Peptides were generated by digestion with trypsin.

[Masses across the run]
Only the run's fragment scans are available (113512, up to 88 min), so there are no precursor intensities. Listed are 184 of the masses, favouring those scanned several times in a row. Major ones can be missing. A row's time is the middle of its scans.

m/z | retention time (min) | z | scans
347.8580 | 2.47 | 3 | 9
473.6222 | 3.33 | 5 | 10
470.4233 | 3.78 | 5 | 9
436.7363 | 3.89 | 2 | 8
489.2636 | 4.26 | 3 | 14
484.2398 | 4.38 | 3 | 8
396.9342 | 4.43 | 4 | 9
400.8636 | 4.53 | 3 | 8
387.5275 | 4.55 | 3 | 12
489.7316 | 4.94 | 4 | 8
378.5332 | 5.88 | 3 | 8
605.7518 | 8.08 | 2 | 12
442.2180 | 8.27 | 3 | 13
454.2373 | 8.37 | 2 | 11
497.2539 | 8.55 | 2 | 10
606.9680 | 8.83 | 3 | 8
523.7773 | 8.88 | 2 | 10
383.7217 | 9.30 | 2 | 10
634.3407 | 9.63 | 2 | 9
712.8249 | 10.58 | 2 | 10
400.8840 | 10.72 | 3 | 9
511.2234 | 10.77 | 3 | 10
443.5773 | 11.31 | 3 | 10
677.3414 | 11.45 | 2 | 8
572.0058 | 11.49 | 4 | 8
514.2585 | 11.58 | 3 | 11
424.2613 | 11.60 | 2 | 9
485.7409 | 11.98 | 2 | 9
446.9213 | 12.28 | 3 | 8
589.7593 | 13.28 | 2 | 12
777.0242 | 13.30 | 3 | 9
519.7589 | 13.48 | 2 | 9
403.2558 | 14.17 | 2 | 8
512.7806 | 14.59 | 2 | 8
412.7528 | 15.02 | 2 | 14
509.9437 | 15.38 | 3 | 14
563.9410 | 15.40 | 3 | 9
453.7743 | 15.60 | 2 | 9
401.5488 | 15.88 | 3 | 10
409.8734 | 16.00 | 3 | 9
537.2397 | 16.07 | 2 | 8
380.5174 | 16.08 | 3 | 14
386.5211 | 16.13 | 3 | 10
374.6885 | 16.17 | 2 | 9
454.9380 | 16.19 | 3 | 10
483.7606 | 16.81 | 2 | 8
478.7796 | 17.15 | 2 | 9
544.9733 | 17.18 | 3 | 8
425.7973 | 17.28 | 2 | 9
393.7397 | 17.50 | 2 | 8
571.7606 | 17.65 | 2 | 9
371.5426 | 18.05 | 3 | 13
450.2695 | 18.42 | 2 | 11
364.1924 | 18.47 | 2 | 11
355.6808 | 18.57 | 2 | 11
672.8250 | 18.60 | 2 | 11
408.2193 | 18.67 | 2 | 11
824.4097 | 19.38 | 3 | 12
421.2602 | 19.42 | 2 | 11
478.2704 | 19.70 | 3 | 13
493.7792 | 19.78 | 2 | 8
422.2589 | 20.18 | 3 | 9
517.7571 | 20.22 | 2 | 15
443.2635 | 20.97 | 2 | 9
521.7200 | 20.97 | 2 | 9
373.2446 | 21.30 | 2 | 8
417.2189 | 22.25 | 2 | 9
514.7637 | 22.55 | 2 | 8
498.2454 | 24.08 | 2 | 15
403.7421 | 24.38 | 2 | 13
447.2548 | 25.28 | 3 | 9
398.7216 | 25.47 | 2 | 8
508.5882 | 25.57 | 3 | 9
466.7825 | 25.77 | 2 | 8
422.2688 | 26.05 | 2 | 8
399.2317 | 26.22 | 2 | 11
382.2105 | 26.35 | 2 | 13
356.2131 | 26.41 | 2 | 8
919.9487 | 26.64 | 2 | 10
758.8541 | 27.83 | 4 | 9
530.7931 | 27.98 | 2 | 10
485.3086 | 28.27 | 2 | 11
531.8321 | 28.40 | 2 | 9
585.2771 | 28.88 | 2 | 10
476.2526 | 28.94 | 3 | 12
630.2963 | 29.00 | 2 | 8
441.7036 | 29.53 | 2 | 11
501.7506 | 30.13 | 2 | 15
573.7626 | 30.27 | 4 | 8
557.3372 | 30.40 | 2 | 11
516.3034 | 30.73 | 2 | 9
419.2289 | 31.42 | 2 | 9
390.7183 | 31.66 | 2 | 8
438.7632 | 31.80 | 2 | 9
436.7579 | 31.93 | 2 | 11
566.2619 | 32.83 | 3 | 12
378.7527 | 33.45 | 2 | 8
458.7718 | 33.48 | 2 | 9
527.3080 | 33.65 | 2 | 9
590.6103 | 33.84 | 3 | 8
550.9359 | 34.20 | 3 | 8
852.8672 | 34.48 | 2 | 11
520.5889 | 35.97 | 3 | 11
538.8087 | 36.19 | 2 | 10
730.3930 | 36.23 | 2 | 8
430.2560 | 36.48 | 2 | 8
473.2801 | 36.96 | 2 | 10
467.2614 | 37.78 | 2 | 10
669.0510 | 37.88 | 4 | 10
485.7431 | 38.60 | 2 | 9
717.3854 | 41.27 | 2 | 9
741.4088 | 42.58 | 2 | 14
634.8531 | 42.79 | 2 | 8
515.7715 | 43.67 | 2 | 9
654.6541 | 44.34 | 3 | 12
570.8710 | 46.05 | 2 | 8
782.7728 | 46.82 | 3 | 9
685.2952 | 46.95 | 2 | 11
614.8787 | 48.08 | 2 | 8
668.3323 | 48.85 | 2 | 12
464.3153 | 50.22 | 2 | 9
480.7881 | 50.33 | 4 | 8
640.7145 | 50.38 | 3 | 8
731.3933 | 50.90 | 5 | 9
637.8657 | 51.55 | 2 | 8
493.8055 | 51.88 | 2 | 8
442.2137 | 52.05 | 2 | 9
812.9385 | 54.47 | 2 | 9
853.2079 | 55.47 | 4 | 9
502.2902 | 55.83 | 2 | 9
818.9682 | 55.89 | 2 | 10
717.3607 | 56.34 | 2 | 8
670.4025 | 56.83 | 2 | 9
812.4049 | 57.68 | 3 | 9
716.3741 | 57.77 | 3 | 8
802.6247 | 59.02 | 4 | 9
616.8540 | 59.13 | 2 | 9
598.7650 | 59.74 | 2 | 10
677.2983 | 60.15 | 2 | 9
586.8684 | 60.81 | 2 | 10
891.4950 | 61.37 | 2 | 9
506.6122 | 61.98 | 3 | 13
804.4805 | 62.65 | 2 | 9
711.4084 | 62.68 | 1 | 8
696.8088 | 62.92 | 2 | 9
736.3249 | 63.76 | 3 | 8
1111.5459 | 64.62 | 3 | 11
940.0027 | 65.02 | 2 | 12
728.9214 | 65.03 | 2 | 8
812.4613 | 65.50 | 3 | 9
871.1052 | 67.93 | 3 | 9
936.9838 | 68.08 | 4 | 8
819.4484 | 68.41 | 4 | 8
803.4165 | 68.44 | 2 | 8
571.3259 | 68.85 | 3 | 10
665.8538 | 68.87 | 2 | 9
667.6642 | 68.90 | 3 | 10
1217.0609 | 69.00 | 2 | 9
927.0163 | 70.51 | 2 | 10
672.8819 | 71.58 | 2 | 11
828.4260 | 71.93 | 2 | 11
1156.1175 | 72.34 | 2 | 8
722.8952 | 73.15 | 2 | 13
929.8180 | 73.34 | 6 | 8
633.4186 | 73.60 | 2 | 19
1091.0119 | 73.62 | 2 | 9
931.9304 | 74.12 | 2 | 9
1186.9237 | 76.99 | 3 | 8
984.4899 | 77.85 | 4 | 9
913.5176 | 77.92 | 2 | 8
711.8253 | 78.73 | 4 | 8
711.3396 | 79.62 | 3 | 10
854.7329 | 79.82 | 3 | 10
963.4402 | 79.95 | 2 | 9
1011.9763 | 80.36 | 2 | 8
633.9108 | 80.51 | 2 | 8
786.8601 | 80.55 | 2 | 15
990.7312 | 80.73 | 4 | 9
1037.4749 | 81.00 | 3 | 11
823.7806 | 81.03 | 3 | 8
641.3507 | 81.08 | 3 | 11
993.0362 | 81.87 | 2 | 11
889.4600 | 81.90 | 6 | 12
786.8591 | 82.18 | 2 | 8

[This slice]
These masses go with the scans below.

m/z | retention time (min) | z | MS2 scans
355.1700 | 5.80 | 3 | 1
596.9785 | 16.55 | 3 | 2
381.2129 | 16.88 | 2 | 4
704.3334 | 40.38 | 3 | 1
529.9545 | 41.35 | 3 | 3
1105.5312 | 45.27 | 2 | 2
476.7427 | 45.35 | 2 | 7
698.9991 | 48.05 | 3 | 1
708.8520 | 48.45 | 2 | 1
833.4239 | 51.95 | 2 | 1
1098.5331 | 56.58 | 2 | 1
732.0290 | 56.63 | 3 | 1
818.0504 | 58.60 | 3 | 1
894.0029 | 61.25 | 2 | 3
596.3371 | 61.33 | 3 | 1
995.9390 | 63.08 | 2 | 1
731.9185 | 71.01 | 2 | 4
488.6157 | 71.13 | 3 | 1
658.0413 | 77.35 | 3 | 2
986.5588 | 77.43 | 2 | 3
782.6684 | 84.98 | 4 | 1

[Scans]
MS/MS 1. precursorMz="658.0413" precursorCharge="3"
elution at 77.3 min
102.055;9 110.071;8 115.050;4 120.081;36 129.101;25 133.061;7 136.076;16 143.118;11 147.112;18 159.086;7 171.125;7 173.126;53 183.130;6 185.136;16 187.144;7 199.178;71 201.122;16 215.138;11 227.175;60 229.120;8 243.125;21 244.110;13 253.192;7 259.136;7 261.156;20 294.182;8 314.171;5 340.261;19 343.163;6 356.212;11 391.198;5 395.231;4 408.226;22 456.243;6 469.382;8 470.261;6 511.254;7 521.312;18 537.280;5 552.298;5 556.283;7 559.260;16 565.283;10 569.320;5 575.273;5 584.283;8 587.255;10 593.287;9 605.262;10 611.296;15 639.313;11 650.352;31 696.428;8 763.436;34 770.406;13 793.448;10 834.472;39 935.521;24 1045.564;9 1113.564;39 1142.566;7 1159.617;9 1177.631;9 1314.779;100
Leading candidate: ILLLENVNQTAIEIFNK (0.99)
Peaks accounted for:
199.178: a2
227.175: b2
834.472: y7
120.081: Imm-F
763.436: y6
650.352: y5
129.101: y1-18
935.521: y8
408.226: y3
261.156: y2
340.261: b3
147.112: y1
521.312: y4
102.055: Imm-E
1177.631: y10
1045.564: y9-18
1159.617: y10-18
696.428: b6
456.243: int. LENV
343.163: int. ENV
470.261: int. LLEN
314.171: int. AIE
391.198: y3-17

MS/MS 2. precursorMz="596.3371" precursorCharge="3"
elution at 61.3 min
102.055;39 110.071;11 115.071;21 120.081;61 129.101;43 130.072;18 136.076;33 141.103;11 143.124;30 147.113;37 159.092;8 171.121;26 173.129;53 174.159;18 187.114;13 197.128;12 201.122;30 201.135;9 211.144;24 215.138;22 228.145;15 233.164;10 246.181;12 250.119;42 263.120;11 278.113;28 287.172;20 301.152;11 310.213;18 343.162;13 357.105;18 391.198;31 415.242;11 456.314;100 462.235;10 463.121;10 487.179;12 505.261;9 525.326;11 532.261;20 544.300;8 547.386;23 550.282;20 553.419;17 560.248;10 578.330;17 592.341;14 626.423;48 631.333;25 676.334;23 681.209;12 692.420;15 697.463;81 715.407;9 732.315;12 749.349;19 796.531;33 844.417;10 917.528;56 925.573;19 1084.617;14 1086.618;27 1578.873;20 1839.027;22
Leading candidate: NYLATGEIEVAGIPLVK (0.99)
Peaks accounted for:
456.314: y4
697.463: y7
626.423: y6
129.101: y1-18
250.119: a2
102.055: Imm-E
147.113: y1
136.076: Imm-Y
796.531: y8
391.198: b3
278.113: b2
749.349: b7
925.573: y9
310.213: int. PLV
246.181: y2
732.315: b7-17
844.417: b8-18
462.235: b4

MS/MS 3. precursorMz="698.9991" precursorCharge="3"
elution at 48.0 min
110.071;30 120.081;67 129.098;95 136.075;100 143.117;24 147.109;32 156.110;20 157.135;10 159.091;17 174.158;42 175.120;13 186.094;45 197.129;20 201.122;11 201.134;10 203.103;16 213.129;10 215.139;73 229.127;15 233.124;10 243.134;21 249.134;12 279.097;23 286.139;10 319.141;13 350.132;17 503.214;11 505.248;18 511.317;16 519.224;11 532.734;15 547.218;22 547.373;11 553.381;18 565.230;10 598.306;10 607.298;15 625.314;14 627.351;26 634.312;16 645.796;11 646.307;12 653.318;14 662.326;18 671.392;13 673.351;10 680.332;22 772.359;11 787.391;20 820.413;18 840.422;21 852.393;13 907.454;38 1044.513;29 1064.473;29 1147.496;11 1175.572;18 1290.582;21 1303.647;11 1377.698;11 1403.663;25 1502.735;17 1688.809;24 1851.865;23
Leading candidate: EIYDAVLDMHSTAMEQIK with an M+1 precursor (0.99)
Peaks accounted for:
136.075: Imm-Y
215.139: a2
907.454: y8
110.071: Imm-H
1044.513: y9
1403.663: y12
1688.809: y15
1851.865: y16
243.134: b2
1290.582: y11
787.391: y14^2
1502.735: y13
350.132: int. YDA
645.796: y11^2
503.214: b4-18
286.139: int. DAV

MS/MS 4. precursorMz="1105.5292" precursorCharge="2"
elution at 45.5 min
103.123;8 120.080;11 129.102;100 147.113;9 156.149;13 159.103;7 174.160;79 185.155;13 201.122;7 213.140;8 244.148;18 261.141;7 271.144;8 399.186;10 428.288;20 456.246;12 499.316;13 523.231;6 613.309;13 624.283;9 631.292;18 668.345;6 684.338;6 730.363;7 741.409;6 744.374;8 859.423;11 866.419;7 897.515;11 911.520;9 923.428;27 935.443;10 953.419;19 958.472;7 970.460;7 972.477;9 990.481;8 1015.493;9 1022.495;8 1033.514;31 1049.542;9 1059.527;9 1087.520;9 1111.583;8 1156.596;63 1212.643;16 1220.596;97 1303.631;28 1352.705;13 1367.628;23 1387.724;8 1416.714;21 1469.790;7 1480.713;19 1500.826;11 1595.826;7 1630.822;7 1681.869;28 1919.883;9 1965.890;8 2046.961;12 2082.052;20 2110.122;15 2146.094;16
Leading candidate: VTESVDVLM(ox)PTVGEITGGSM(ox)R (0.90)
Peaks accounted for:
1220.596: y12
1156.596: y12-64
1303.631: y13-64
923.428: y9
1367.628: y13
1416.714: y14-64
1480.713: y14
631.292: b6
859.423: y9-64
399.186: b4-18
972.477: b9-18
624.283: y6
990.481: b9
1022.495: y10
1630.822: y16-64
201.122: b2
730.363: b7
523.231: y5

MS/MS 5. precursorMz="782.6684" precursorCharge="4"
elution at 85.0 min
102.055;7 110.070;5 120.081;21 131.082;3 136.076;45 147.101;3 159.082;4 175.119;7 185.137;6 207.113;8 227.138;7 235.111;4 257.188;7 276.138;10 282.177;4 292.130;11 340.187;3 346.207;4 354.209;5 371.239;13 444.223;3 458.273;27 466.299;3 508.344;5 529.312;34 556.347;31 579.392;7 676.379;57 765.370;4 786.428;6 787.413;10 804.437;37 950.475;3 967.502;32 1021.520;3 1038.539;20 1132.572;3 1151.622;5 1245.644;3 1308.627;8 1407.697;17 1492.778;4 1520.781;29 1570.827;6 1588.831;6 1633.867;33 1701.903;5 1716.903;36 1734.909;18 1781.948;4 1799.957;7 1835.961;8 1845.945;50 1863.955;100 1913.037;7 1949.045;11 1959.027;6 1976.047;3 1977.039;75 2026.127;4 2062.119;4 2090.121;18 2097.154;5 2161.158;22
Leading candidate: M(ox)KPEVEQELAHVLLTELLAYQFASPVR (0.98)
Peaks accounted for:
1863.955: b16
1977.039: b17
676.379: y6
1845.945: b16-18
136.076: Imm-Y
804.437: y7
1716.903: b15-18
529.312: y5
1633.867: b14
967.502: y8
1520.781: b13
458.273: y4
2161.158: b19
120.081: Imm-F
1038.539: y9
1734.909: b15
2090.121: b18
1407.697: b12
371.239: y3
1949.045: a17
292.130: int. YQ
276.138: b2
787.413: y7-17
1308.627: b11
1835.961: a16
175.119: y1
102.055: Imm-E
1913.037: b17-64
1799.957: b16-64
786.428: y7-18
1959.027: b17-18
2097.154: b19-64
1151.622: y10
110.070: Imm-H
1492.778: a13
2026.127: b18-64
2062.119: a18
950.475: y8-17
1021.520: y9-17

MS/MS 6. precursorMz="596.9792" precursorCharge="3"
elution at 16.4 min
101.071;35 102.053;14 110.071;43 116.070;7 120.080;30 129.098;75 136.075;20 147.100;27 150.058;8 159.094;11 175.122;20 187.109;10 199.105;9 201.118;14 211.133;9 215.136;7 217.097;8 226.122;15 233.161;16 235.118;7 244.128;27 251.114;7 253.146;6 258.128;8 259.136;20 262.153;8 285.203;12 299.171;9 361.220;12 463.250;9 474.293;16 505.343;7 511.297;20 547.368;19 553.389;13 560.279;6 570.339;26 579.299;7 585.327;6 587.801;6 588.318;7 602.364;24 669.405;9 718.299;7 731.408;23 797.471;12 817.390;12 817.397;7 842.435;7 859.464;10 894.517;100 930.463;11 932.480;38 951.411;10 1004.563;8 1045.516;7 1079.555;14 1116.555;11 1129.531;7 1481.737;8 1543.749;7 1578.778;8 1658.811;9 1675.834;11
Leading candidate: LPPHLDEQQEQLVSR (0.99)
Peaks accounted for:
110.071: Imm-H
101.071: Imm-Q
602.364: y5
731.408: y6
175.122: y1
361.220: y3
1675.834: y14
1116.555: y9
930.463: b8
859.464: y7
1658.811: y14-17
262.153: y2
1481.737: y12
1578.778: y13
842.435: y7-17
585.327: y5-17

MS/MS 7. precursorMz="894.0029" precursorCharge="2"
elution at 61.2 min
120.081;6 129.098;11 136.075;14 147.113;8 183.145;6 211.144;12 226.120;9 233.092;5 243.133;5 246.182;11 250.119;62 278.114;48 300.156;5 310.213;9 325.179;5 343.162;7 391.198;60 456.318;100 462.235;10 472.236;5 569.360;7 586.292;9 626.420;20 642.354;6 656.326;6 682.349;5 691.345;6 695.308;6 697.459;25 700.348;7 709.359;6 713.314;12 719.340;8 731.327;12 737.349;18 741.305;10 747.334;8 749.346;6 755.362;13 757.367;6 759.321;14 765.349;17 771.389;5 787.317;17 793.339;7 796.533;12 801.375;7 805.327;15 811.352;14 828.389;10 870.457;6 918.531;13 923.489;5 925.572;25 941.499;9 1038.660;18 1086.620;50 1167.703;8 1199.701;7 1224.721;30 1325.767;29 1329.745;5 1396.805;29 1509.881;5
The same neutral mass as scan 2, in a different charge state and at about the same time. The peaks in common include scan 2's b7, y1, y2, y4, y6, y7, y8 and y9.
Leading candidate: NYLATGEIEVAGIPLVK (0.99)
Peaks accounted for:
456.318: y4
250.119: a2
391.198: b3
278.114: b2
1224.721: y12
1325.767: y13
1396.805: y14
697.459: y7
925.572: y9
626.420: y6
1038.660: y10
136.075: Imm-Y
796.533: y8
211.144: int. IP
246.182: y2
462.235: b4
310.213: int. PLV
147.113: y1
1167.703: y11
749.346: b7
1509.881: y15
243.133: int. EI
300.156: int. GEI

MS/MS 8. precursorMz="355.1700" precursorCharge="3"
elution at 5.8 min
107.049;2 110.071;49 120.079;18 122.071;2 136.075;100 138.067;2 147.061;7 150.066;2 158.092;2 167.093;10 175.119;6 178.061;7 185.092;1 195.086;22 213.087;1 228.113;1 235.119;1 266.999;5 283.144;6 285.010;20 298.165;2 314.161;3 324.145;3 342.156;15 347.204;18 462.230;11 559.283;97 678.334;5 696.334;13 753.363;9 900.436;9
Leading candidate: YFGHPDATR (0.99)
Peaks accounted for:
136.075: Imm-Y
559.283: y5
110.071: Imm-H
195.086: int. GH
120.079: Imm-F
347.204: y3
342.156: int. FGH
462.230: y4
167.093: int. GH-28
753.363: y7
900.436: y8
175.119: y1
283.144: a2
678.334: y6-18
158.092: y1-17
235.119: int. HP
185.092: int. PD-28
213.087: int. PD

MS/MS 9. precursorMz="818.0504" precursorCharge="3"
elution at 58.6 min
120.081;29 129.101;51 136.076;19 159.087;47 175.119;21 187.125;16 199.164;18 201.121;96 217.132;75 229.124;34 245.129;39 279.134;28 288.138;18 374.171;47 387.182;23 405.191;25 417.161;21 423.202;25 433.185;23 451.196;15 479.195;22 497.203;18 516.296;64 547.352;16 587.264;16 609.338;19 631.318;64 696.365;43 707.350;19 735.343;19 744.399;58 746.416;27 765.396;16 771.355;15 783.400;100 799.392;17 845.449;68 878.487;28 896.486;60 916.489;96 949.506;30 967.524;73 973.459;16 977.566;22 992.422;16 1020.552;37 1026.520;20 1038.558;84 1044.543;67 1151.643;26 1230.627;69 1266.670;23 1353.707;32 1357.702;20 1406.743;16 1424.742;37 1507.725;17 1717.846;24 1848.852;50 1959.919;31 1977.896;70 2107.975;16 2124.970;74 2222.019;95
Leading candidate: DLPFEMDDEKWQATLDAGVNR with an M+2 precursor (0.99)
Peaks accounted for:
201.121: a2
916.489: y9
2222.019: y19
217.132: int. PF-28
2124.970: y18
1977.896: y17
1230.627: y11
845.449: y8
1044.543: y10
516.296: y5
631.318: y6
744.399: y7
1848.852: y16
374.171: int. PFE
245.129: int. PF
120.081: Imm-F
175.119: y1
1026.520: y10-18

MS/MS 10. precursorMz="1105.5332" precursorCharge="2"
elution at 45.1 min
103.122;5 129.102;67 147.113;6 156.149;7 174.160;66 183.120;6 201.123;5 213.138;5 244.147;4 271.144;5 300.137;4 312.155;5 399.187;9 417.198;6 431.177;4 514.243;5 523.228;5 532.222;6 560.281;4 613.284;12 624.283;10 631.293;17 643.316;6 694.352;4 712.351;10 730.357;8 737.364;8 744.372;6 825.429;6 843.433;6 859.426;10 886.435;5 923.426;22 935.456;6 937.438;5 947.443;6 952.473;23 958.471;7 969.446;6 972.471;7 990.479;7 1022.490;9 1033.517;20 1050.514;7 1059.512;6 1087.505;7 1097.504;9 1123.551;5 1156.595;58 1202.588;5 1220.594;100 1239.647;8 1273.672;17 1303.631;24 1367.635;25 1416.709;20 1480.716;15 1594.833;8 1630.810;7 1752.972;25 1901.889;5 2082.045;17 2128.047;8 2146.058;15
The same precursor as scan 4 and at about the same time. The peaks in common include scan 4's b9, y5, y6, y9, y10, y12, y13 and y14.
Leading candidate: VTESVDVLM(ox)PTVGEITGGSM(ox)R (0.99)
Peaks accounted for:
1220.594: y12
1156.595: y12-64
1367.635: y13
1303.631: y13-64
923.426: y9
1416.709: y14-64
631.293: b6
1480.716: y14
613.284: b6-18
859.426: y9-64
624.283: y6
712.351: b7-18
1022.490: y10
399.187: b4-18
730.357: b7
737.364: y7
1630.810: y16-64
990.479: b9
972.471: b9-18
843.433: b8
825.429: b8-18
417.198: b4
1123.551: y11
523.228: y5
312.155: b3-18
201.123: b2
1202.588: y12-18
560.281: y6-64
431.177: int. ESVD

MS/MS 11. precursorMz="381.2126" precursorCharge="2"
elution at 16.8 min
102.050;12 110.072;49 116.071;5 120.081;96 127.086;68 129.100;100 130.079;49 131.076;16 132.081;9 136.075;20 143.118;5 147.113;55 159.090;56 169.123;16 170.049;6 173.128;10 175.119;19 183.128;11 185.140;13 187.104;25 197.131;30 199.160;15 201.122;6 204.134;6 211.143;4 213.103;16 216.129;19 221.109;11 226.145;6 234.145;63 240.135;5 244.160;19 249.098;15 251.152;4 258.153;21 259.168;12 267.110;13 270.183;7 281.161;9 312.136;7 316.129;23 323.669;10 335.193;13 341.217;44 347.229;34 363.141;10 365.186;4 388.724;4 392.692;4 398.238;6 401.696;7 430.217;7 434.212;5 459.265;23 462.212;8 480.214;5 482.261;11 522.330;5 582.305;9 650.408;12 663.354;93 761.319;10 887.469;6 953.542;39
Leading candidate: unassigned

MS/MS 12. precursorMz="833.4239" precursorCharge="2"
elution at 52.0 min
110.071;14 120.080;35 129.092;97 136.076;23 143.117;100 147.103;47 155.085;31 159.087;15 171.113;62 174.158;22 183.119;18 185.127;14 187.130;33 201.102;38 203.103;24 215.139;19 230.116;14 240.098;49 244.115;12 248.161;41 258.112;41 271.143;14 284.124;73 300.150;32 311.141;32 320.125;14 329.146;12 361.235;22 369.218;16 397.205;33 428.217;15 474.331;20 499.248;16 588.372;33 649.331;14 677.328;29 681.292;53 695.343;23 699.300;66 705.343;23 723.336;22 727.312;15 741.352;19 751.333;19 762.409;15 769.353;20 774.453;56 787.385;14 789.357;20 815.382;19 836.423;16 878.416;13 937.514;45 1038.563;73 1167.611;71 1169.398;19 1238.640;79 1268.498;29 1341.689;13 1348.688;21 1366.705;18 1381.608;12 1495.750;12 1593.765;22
Leading candidate: AVEQAETYWNLITK (0.99)
Peaks accounted for:
143.117: a2
1238.640: y10
1038.563: y8
1167.611: y9
171.113: b2
774.453: y6
937.514: y7
248.161: y2
588.372: y5
300.150: b3
136.076: Imm-Y
1348.688: y11-18
474.331: y4
1366.705: y11
499.248: b5
428.217: b4
329.146: int. EQA
1495.750: y12

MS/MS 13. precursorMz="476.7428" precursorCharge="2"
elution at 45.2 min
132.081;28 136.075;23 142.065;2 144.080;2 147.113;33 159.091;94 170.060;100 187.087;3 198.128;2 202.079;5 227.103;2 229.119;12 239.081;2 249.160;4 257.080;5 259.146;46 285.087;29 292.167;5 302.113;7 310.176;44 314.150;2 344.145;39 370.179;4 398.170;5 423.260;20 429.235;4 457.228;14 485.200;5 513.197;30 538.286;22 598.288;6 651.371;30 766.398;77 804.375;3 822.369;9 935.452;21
Leading candidate: WDLDLYK (0.99)
Peaks accounted for:
159.091: Imm-W
766.398: y6
310.176: y2
344.145: int. DLD
147.113: y1
651.371: y5
136.075: Imm-Y
538.286: y4
423.260: y3
457.228: int. DLDL
229.119: int. DL
302.113: b2
292.167: y2-18

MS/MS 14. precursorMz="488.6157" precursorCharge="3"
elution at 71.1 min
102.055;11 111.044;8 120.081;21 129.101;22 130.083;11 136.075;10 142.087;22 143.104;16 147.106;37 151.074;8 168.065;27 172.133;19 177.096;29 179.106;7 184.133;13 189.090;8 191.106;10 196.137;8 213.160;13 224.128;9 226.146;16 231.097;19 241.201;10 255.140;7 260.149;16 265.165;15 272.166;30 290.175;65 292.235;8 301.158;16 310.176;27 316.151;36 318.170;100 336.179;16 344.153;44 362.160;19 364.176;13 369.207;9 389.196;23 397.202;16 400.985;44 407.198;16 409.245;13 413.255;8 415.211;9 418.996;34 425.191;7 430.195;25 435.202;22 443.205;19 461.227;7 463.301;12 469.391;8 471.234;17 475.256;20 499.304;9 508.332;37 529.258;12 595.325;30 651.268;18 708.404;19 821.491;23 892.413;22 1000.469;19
Leading candidate: TEAQVLLLWVYK with an M+1 precursor (0.90)
Peaks accounted for:
595.325: y4
310.176: y2
430.195: b4
821.491: y6
129.101: y1-18
708.404: y5
231.097: b2
409.245: y3
529.258: b5
102.055: Imm-E
136.075: Imm-Y

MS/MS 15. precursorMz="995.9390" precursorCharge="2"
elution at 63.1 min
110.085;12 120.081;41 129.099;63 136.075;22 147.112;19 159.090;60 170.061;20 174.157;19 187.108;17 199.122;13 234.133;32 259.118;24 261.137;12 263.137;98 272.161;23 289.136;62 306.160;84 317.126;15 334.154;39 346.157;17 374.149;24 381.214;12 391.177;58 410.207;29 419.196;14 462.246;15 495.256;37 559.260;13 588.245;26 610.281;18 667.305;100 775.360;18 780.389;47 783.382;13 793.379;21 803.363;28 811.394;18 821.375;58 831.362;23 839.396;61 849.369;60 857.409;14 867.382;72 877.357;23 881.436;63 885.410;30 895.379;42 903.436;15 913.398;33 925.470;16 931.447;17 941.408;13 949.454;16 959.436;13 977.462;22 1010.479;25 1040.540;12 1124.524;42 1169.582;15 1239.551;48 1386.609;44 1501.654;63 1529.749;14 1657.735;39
Leading candidate: WFGVDFDNETIGDNFSK (0.90)
Peaks accounted for:
667.305: y6
306.160: a2
1501.654: y13
881.436: y8
159.090: Imm-W
391.177: b3
1239.551: y11
780.389: y7
1386.609: y12
1124.524: y10
120.081: Imm-F
1657.735: y15
334.154: b2
495.256: y4
1010.479: y9
272.161: int. TIG
147.112: y1
610.281: y5
419.196: int. FGVD
381.214: y3

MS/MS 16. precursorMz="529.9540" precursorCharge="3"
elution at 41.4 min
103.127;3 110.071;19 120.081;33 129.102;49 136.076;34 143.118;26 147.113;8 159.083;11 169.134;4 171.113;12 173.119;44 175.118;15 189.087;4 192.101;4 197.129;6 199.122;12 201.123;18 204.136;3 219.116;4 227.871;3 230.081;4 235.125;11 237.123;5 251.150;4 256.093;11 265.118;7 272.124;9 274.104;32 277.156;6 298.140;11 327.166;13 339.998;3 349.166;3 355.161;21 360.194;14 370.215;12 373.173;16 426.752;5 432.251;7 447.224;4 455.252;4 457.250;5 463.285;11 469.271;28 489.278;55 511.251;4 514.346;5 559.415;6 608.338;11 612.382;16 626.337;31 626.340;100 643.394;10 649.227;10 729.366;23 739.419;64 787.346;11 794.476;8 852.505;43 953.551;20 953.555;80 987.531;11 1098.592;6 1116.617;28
Leading candidate: VGDTVYTLLHGASVR (0.99)
Peaks accounted for:
739.419: y7
489.278: y5
129.102: a2
852.505: y8
136.076: Imm-Y
274.104: int. GDT
626.337: y6
1116.617: y10
355.161: b4-18
953.551: y9
110.071: Imm-H
201.123: int. TV
373.173: b4
175.118: y1
370.215: y7^2
608.338: y11^2
256.093: int. GDT-18
272.124: b3
432.251: y4
265.118: int. YT
1098.592: y10-18
426.752: y8^2
237.123: int. YT-28
251.150: int. LH

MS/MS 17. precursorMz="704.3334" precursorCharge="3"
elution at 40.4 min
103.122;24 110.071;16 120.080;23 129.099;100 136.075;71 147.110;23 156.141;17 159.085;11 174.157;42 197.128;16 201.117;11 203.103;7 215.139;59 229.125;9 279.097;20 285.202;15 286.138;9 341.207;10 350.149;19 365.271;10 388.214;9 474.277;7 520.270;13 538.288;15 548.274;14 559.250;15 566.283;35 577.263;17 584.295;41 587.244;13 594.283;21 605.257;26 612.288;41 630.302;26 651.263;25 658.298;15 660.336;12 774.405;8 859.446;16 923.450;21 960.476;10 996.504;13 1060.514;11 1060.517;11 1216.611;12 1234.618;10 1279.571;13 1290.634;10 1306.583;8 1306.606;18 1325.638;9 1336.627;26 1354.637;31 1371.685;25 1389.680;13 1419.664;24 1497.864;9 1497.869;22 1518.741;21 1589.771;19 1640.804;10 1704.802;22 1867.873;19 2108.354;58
Leading candidate: EIYDAVLDMHSTAM(ox)EQIK with an M+1 precursor (0.75); alternatively something unlisted (0.25)
Peaks accounted for:
136.075: Imm-Y
215.139: a2
1419.664: y12
1704.802: y15
1518.741: y13
923.450: y8
594.283: b10^2
1589.771: y14
1867.873: y16
110.071: Imm-H
1060.514: y9
1640.804: y15-64
286.138: int. DAV
1306.583: y11

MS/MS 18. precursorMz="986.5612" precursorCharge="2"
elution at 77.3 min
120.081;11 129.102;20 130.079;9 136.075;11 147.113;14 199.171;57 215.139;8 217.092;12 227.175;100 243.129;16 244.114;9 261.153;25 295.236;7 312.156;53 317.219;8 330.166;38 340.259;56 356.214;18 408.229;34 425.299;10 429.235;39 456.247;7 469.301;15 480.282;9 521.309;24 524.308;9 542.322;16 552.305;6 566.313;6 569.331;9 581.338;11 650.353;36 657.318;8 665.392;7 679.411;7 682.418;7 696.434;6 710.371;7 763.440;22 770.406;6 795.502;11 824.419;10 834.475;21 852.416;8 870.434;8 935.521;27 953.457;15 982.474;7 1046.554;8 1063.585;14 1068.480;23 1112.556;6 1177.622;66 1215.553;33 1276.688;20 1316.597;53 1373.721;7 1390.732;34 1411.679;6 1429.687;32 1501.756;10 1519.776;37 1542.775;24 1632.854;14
The same neutral mass as scan 1, in a different charge state and at about the same time. The peaks in common include scan 1's y2, y3, y4, y5, y6, y7, y8 and y10.
Leading candidate: ILLLENVNQTAIEIFNK (0.99)
Peaks accounted for:
227.175: b2
1177.622: y10
340.259: b3
1519.776: y13
650.353: y5
408.229: y3
1390.732: y12
935.521: y8
261.153: y2
521.309: y4
763.440: y6
834.475: y7
129.102: y1-18
1276.688: y11
469.301: int. LLLE
1063.585: y9
147.113: y1
1632.854: y14
120.081: Imm-F
795.502: b7
1501.756: y13-18
1046.554: y9-17
456.247: int. LENV
679.411: b6-17
1373.721: y12-17
696.434: b6
Probably co-isolated: DTLVLLTFDENETYGIK (2+), giving y3 317.219, b3 330.166, b4 429.235, y4 480.282, b5 542.322, y6 710.371, y7 824.419, y8 953.457, y9 1068.480, y10 1215.553, y11 1316.597, y12 1429.687, y13 1542.775

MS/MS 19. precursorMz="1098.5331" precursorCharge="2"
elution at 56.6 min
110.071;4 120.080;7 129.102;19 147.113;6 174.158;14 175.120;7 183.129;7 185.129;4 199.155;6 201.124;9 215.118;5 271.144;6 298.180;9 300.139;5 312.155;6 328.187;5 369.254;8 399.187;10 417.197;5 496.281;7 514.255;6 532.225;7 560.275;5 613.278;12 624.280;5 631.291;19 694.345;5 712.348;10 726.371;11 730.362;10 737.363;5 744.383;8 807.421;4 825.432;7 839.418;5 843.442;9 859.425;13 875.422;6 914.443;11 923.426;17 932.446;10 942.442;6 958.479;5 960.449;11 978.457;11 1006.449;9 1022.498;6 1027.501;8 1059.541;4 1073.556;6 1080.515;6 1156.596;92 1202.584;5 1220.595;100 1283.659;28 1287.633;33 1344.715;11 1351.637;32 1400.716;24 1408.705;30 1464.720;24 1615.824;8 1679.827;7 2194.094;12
Leading candidate: VTESVDVLMPTVGEITGGSM(ox)R with an M+2 precursor (0.90)
Peaks accounted for:
1220.595: y12
1156.596: y12-64
1287.633: y13-64
1351.637: y13
1464.720: y14
1400.716: y14-64
631.291: b6
923.426: y9
859.425: y9-64
613.278: b6-18
730.362: b7
399.187: b4-18
712.348: b7-18
843.442: b8
201.124: b2
825.432: b8-18
175.120: y1
312.155: b3-18
1022.498: y10
1202.584: y12-18
417.197: b4
737.363: y7
624.280: y6
328.187: int. DVL
1059.541: y11-64

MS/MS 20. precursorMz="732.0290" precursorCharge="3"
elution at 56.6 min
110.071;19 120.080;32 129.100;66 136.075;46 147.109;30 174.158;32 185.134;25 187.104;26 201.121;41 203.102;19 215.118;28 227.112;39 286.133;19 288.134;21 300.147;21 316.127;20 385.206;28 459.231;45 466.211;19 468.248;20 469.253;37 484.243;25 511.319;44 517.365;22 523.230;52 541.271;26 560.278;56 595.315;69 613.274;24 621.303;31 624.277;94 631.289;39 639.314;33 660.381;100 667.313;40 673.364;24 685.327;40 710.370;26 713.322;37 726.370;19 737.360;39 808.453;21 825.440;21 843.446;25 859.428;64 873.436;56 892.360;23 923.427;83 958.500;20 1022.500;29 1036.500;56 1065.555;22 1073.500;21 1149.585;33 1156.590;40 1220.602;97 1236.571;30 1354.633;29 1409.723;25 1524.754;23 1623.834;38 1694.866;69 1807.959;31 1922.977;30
Relative to scan 4, the neutral mass is about 15.98 Da lighter. Shared peaks include scan 4's b2, b6, y5, y6, y9, y10 and y12.
Leading candidate: VTESVDVLMPTVGEITGGSM(ox)R (0.99)
Peaks accounted for:
1220.602: y12
624.277: y6
923.427: y9
859.428: y9-64
560.278: y6-64
523.230: y5
459.231: y5-64
201.121: b2
667.313: y13-18^2
1156.590: y12-64
631.289: b6
737.360: y7
1022.500: y10
484.243: int. PTVGE
843.446: b8
613.274: b6-18
673.364: y7-64
825.440: b8-18
958.500: y10-64
466.211: y4
Probably co-isolated: LGVDIAVDSTGVFKELDSAQK (3+), giving b4 385.206, y9 1065.555, y13 1409.723, y14 1524.754, y15 1623.834, y16 1694.866, y18 1922.977

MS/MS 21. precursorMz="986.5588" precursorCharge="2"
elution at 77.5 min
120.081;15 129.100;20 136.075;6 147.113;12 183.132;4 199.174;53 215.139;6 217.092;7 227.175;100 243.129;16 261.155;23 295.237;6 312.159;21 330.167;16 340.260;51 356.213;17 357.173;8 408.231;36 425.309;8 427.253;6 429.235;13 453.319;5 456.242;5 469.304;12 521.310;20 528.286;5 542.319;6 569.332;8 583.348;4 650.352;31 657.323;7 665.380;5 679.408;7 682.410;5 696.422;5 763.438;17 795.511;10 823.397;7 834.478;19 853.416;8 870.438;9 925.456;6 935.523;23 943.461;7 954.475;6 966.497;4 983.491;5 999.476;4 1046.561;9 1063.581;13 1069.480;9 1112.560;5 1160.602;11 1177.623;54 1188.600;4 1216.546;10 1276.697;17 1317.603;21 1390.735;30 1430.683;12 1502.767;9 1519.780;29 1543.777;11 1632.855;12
Same neutral mass as scan 1, in a different charge state and at about the same time. Recurring here: scan 1's y2, y3, y4, y5, y6, y7, y8 and y10.
Leading candidate: ILLLENVNQTAIEIFNK (0.99)
Peaks accounted for:
227.175: b2
1177.623: y10
340.260: b3
408.231: y3
650.352: y5
1390.735: y12
1519.780: y13
935.523: y8
261.155: y2
521.310: y4
834.478: y7
763.438: y6
1276.697: y11
120.081: Imm-F
1063.581: y9
1632.855: y14
147.113: y1
469.304: int. LLLE
1160.602: y10-17
795.511: b7
1502.767: y13-17
1046.561: y9-17
679.408: b6-17
427.253: int. AIEI
696.422: b6

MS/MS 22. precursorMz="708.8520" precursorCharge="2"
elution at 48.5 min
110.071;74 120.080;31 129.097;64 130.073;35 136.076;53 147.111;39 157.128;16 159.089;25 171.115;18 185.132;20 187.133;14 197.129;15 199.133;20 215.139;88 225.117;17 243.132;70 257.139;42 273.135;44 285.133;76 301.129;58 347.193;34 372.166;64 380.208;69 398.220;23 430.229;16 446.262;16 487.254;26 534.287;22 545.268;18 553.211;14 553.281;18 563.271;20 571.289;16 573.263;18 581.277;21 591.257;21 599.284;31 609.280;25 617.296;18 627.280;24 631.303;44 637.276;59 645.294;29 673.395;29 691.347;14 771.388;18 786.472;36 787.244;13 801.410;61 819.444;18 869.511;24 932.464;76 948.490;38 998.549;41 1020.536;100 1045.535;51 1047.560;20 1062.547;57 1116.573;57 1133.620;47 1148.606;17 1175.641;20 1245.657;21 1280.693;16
Leading candidate: NWALMGLGSGPEGK (0.99)
Peaks accounted for:
372.166: b3
801.410: y9
301.129: b2
1116.573: y12
1045.535: y11
631.303: y7
273.135: a2
147.111: y1
487.254: y5
159.089: Imm-W
430.229: y4

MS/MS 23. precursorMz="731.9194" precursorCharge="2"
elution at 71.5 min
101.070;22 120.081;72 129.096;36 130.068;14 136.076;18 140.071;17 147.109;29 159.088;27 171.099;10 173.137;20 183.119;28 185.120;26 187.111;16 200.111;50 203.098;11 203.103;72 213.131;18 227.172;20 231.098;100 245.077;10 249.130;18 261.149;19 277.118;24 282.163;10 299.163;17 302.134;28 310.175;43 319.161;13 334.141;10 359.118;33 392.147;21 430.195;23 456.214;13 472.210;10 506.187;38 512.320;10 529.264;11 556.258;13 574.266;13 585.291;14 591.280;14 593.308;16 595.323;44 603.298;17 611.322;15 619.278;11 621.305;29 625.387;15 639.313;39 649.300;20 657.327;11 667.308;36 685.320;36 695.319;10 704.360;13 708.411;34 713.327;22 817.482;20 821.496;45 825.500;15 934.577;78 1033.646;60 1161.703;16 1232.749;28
Leading candidate: TEAQVLLLWVYK (0.99)
Peaks accounted for:
231.098: b2
934.577: y7
203.103: a2
1033.646: y8
821.496: y6
595.323: y4
310.175: y2
708.411: y5
302.134: b3
1232.749: y10
430.195: b4
101.070: Imm-Q
136.076: Imm-Y
1161.703: y9
529.264: b5
512.320: int. LLWV

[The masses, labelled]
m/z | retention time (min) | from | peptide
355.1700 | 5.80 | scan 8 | YFGHPDATR
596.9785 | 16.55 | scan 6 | LPPHLDEQQEQLVSR
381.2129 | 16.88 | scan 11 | no label
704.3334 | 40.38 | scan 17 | EIYDAVLDMHSTAM(ox)EQIK with an M+1 precursor (uncertain)
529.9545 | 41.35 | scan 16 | VGDTVYTLLHGASVR
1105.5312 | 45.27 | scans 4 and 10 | VTESVDVLM(ox)PTVGEITGGSM(ox)R
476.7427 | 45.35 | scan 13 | WDLDLYK
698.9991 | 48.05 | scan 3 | EIYDAVLDMHSTAMEQIK with an M+1 precursor
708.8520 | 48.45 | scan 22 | NWALMGLGSGPEGK
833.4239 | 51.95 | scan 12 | AVEQAETYWNLITK
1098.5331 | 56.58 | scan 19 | VTESVDVLMPTVGEITGGSM(ox)R with an M+2 precursor
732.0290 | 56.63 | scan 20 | VTESVDVLMPTVGEITGGSM(ox)R
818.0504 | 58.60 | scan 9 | DLPFEMDDEKWQATLDAGVNR with an M+2 precursor
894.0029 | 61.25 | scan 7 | NYLATGEIEVAGIPLVK
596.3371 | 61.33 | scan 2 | NYLATGEIEVAGIPLVK
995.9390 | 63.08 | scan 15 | WFGVDFDNETIGDNFSK
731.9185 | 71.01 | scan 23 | TEAQVLLLWVYK
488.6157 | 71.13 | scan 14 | TEAQVLLLWVYK with an M+1 precursor
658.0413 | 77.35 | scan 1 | ILLLENVNQTAIEIFNK
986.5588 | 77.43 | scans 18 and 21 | ILLLENVNQTAIEIFNK
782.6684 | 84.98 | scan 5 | M(ox)KPEVEQELAHVLLTELLAYQFASPVR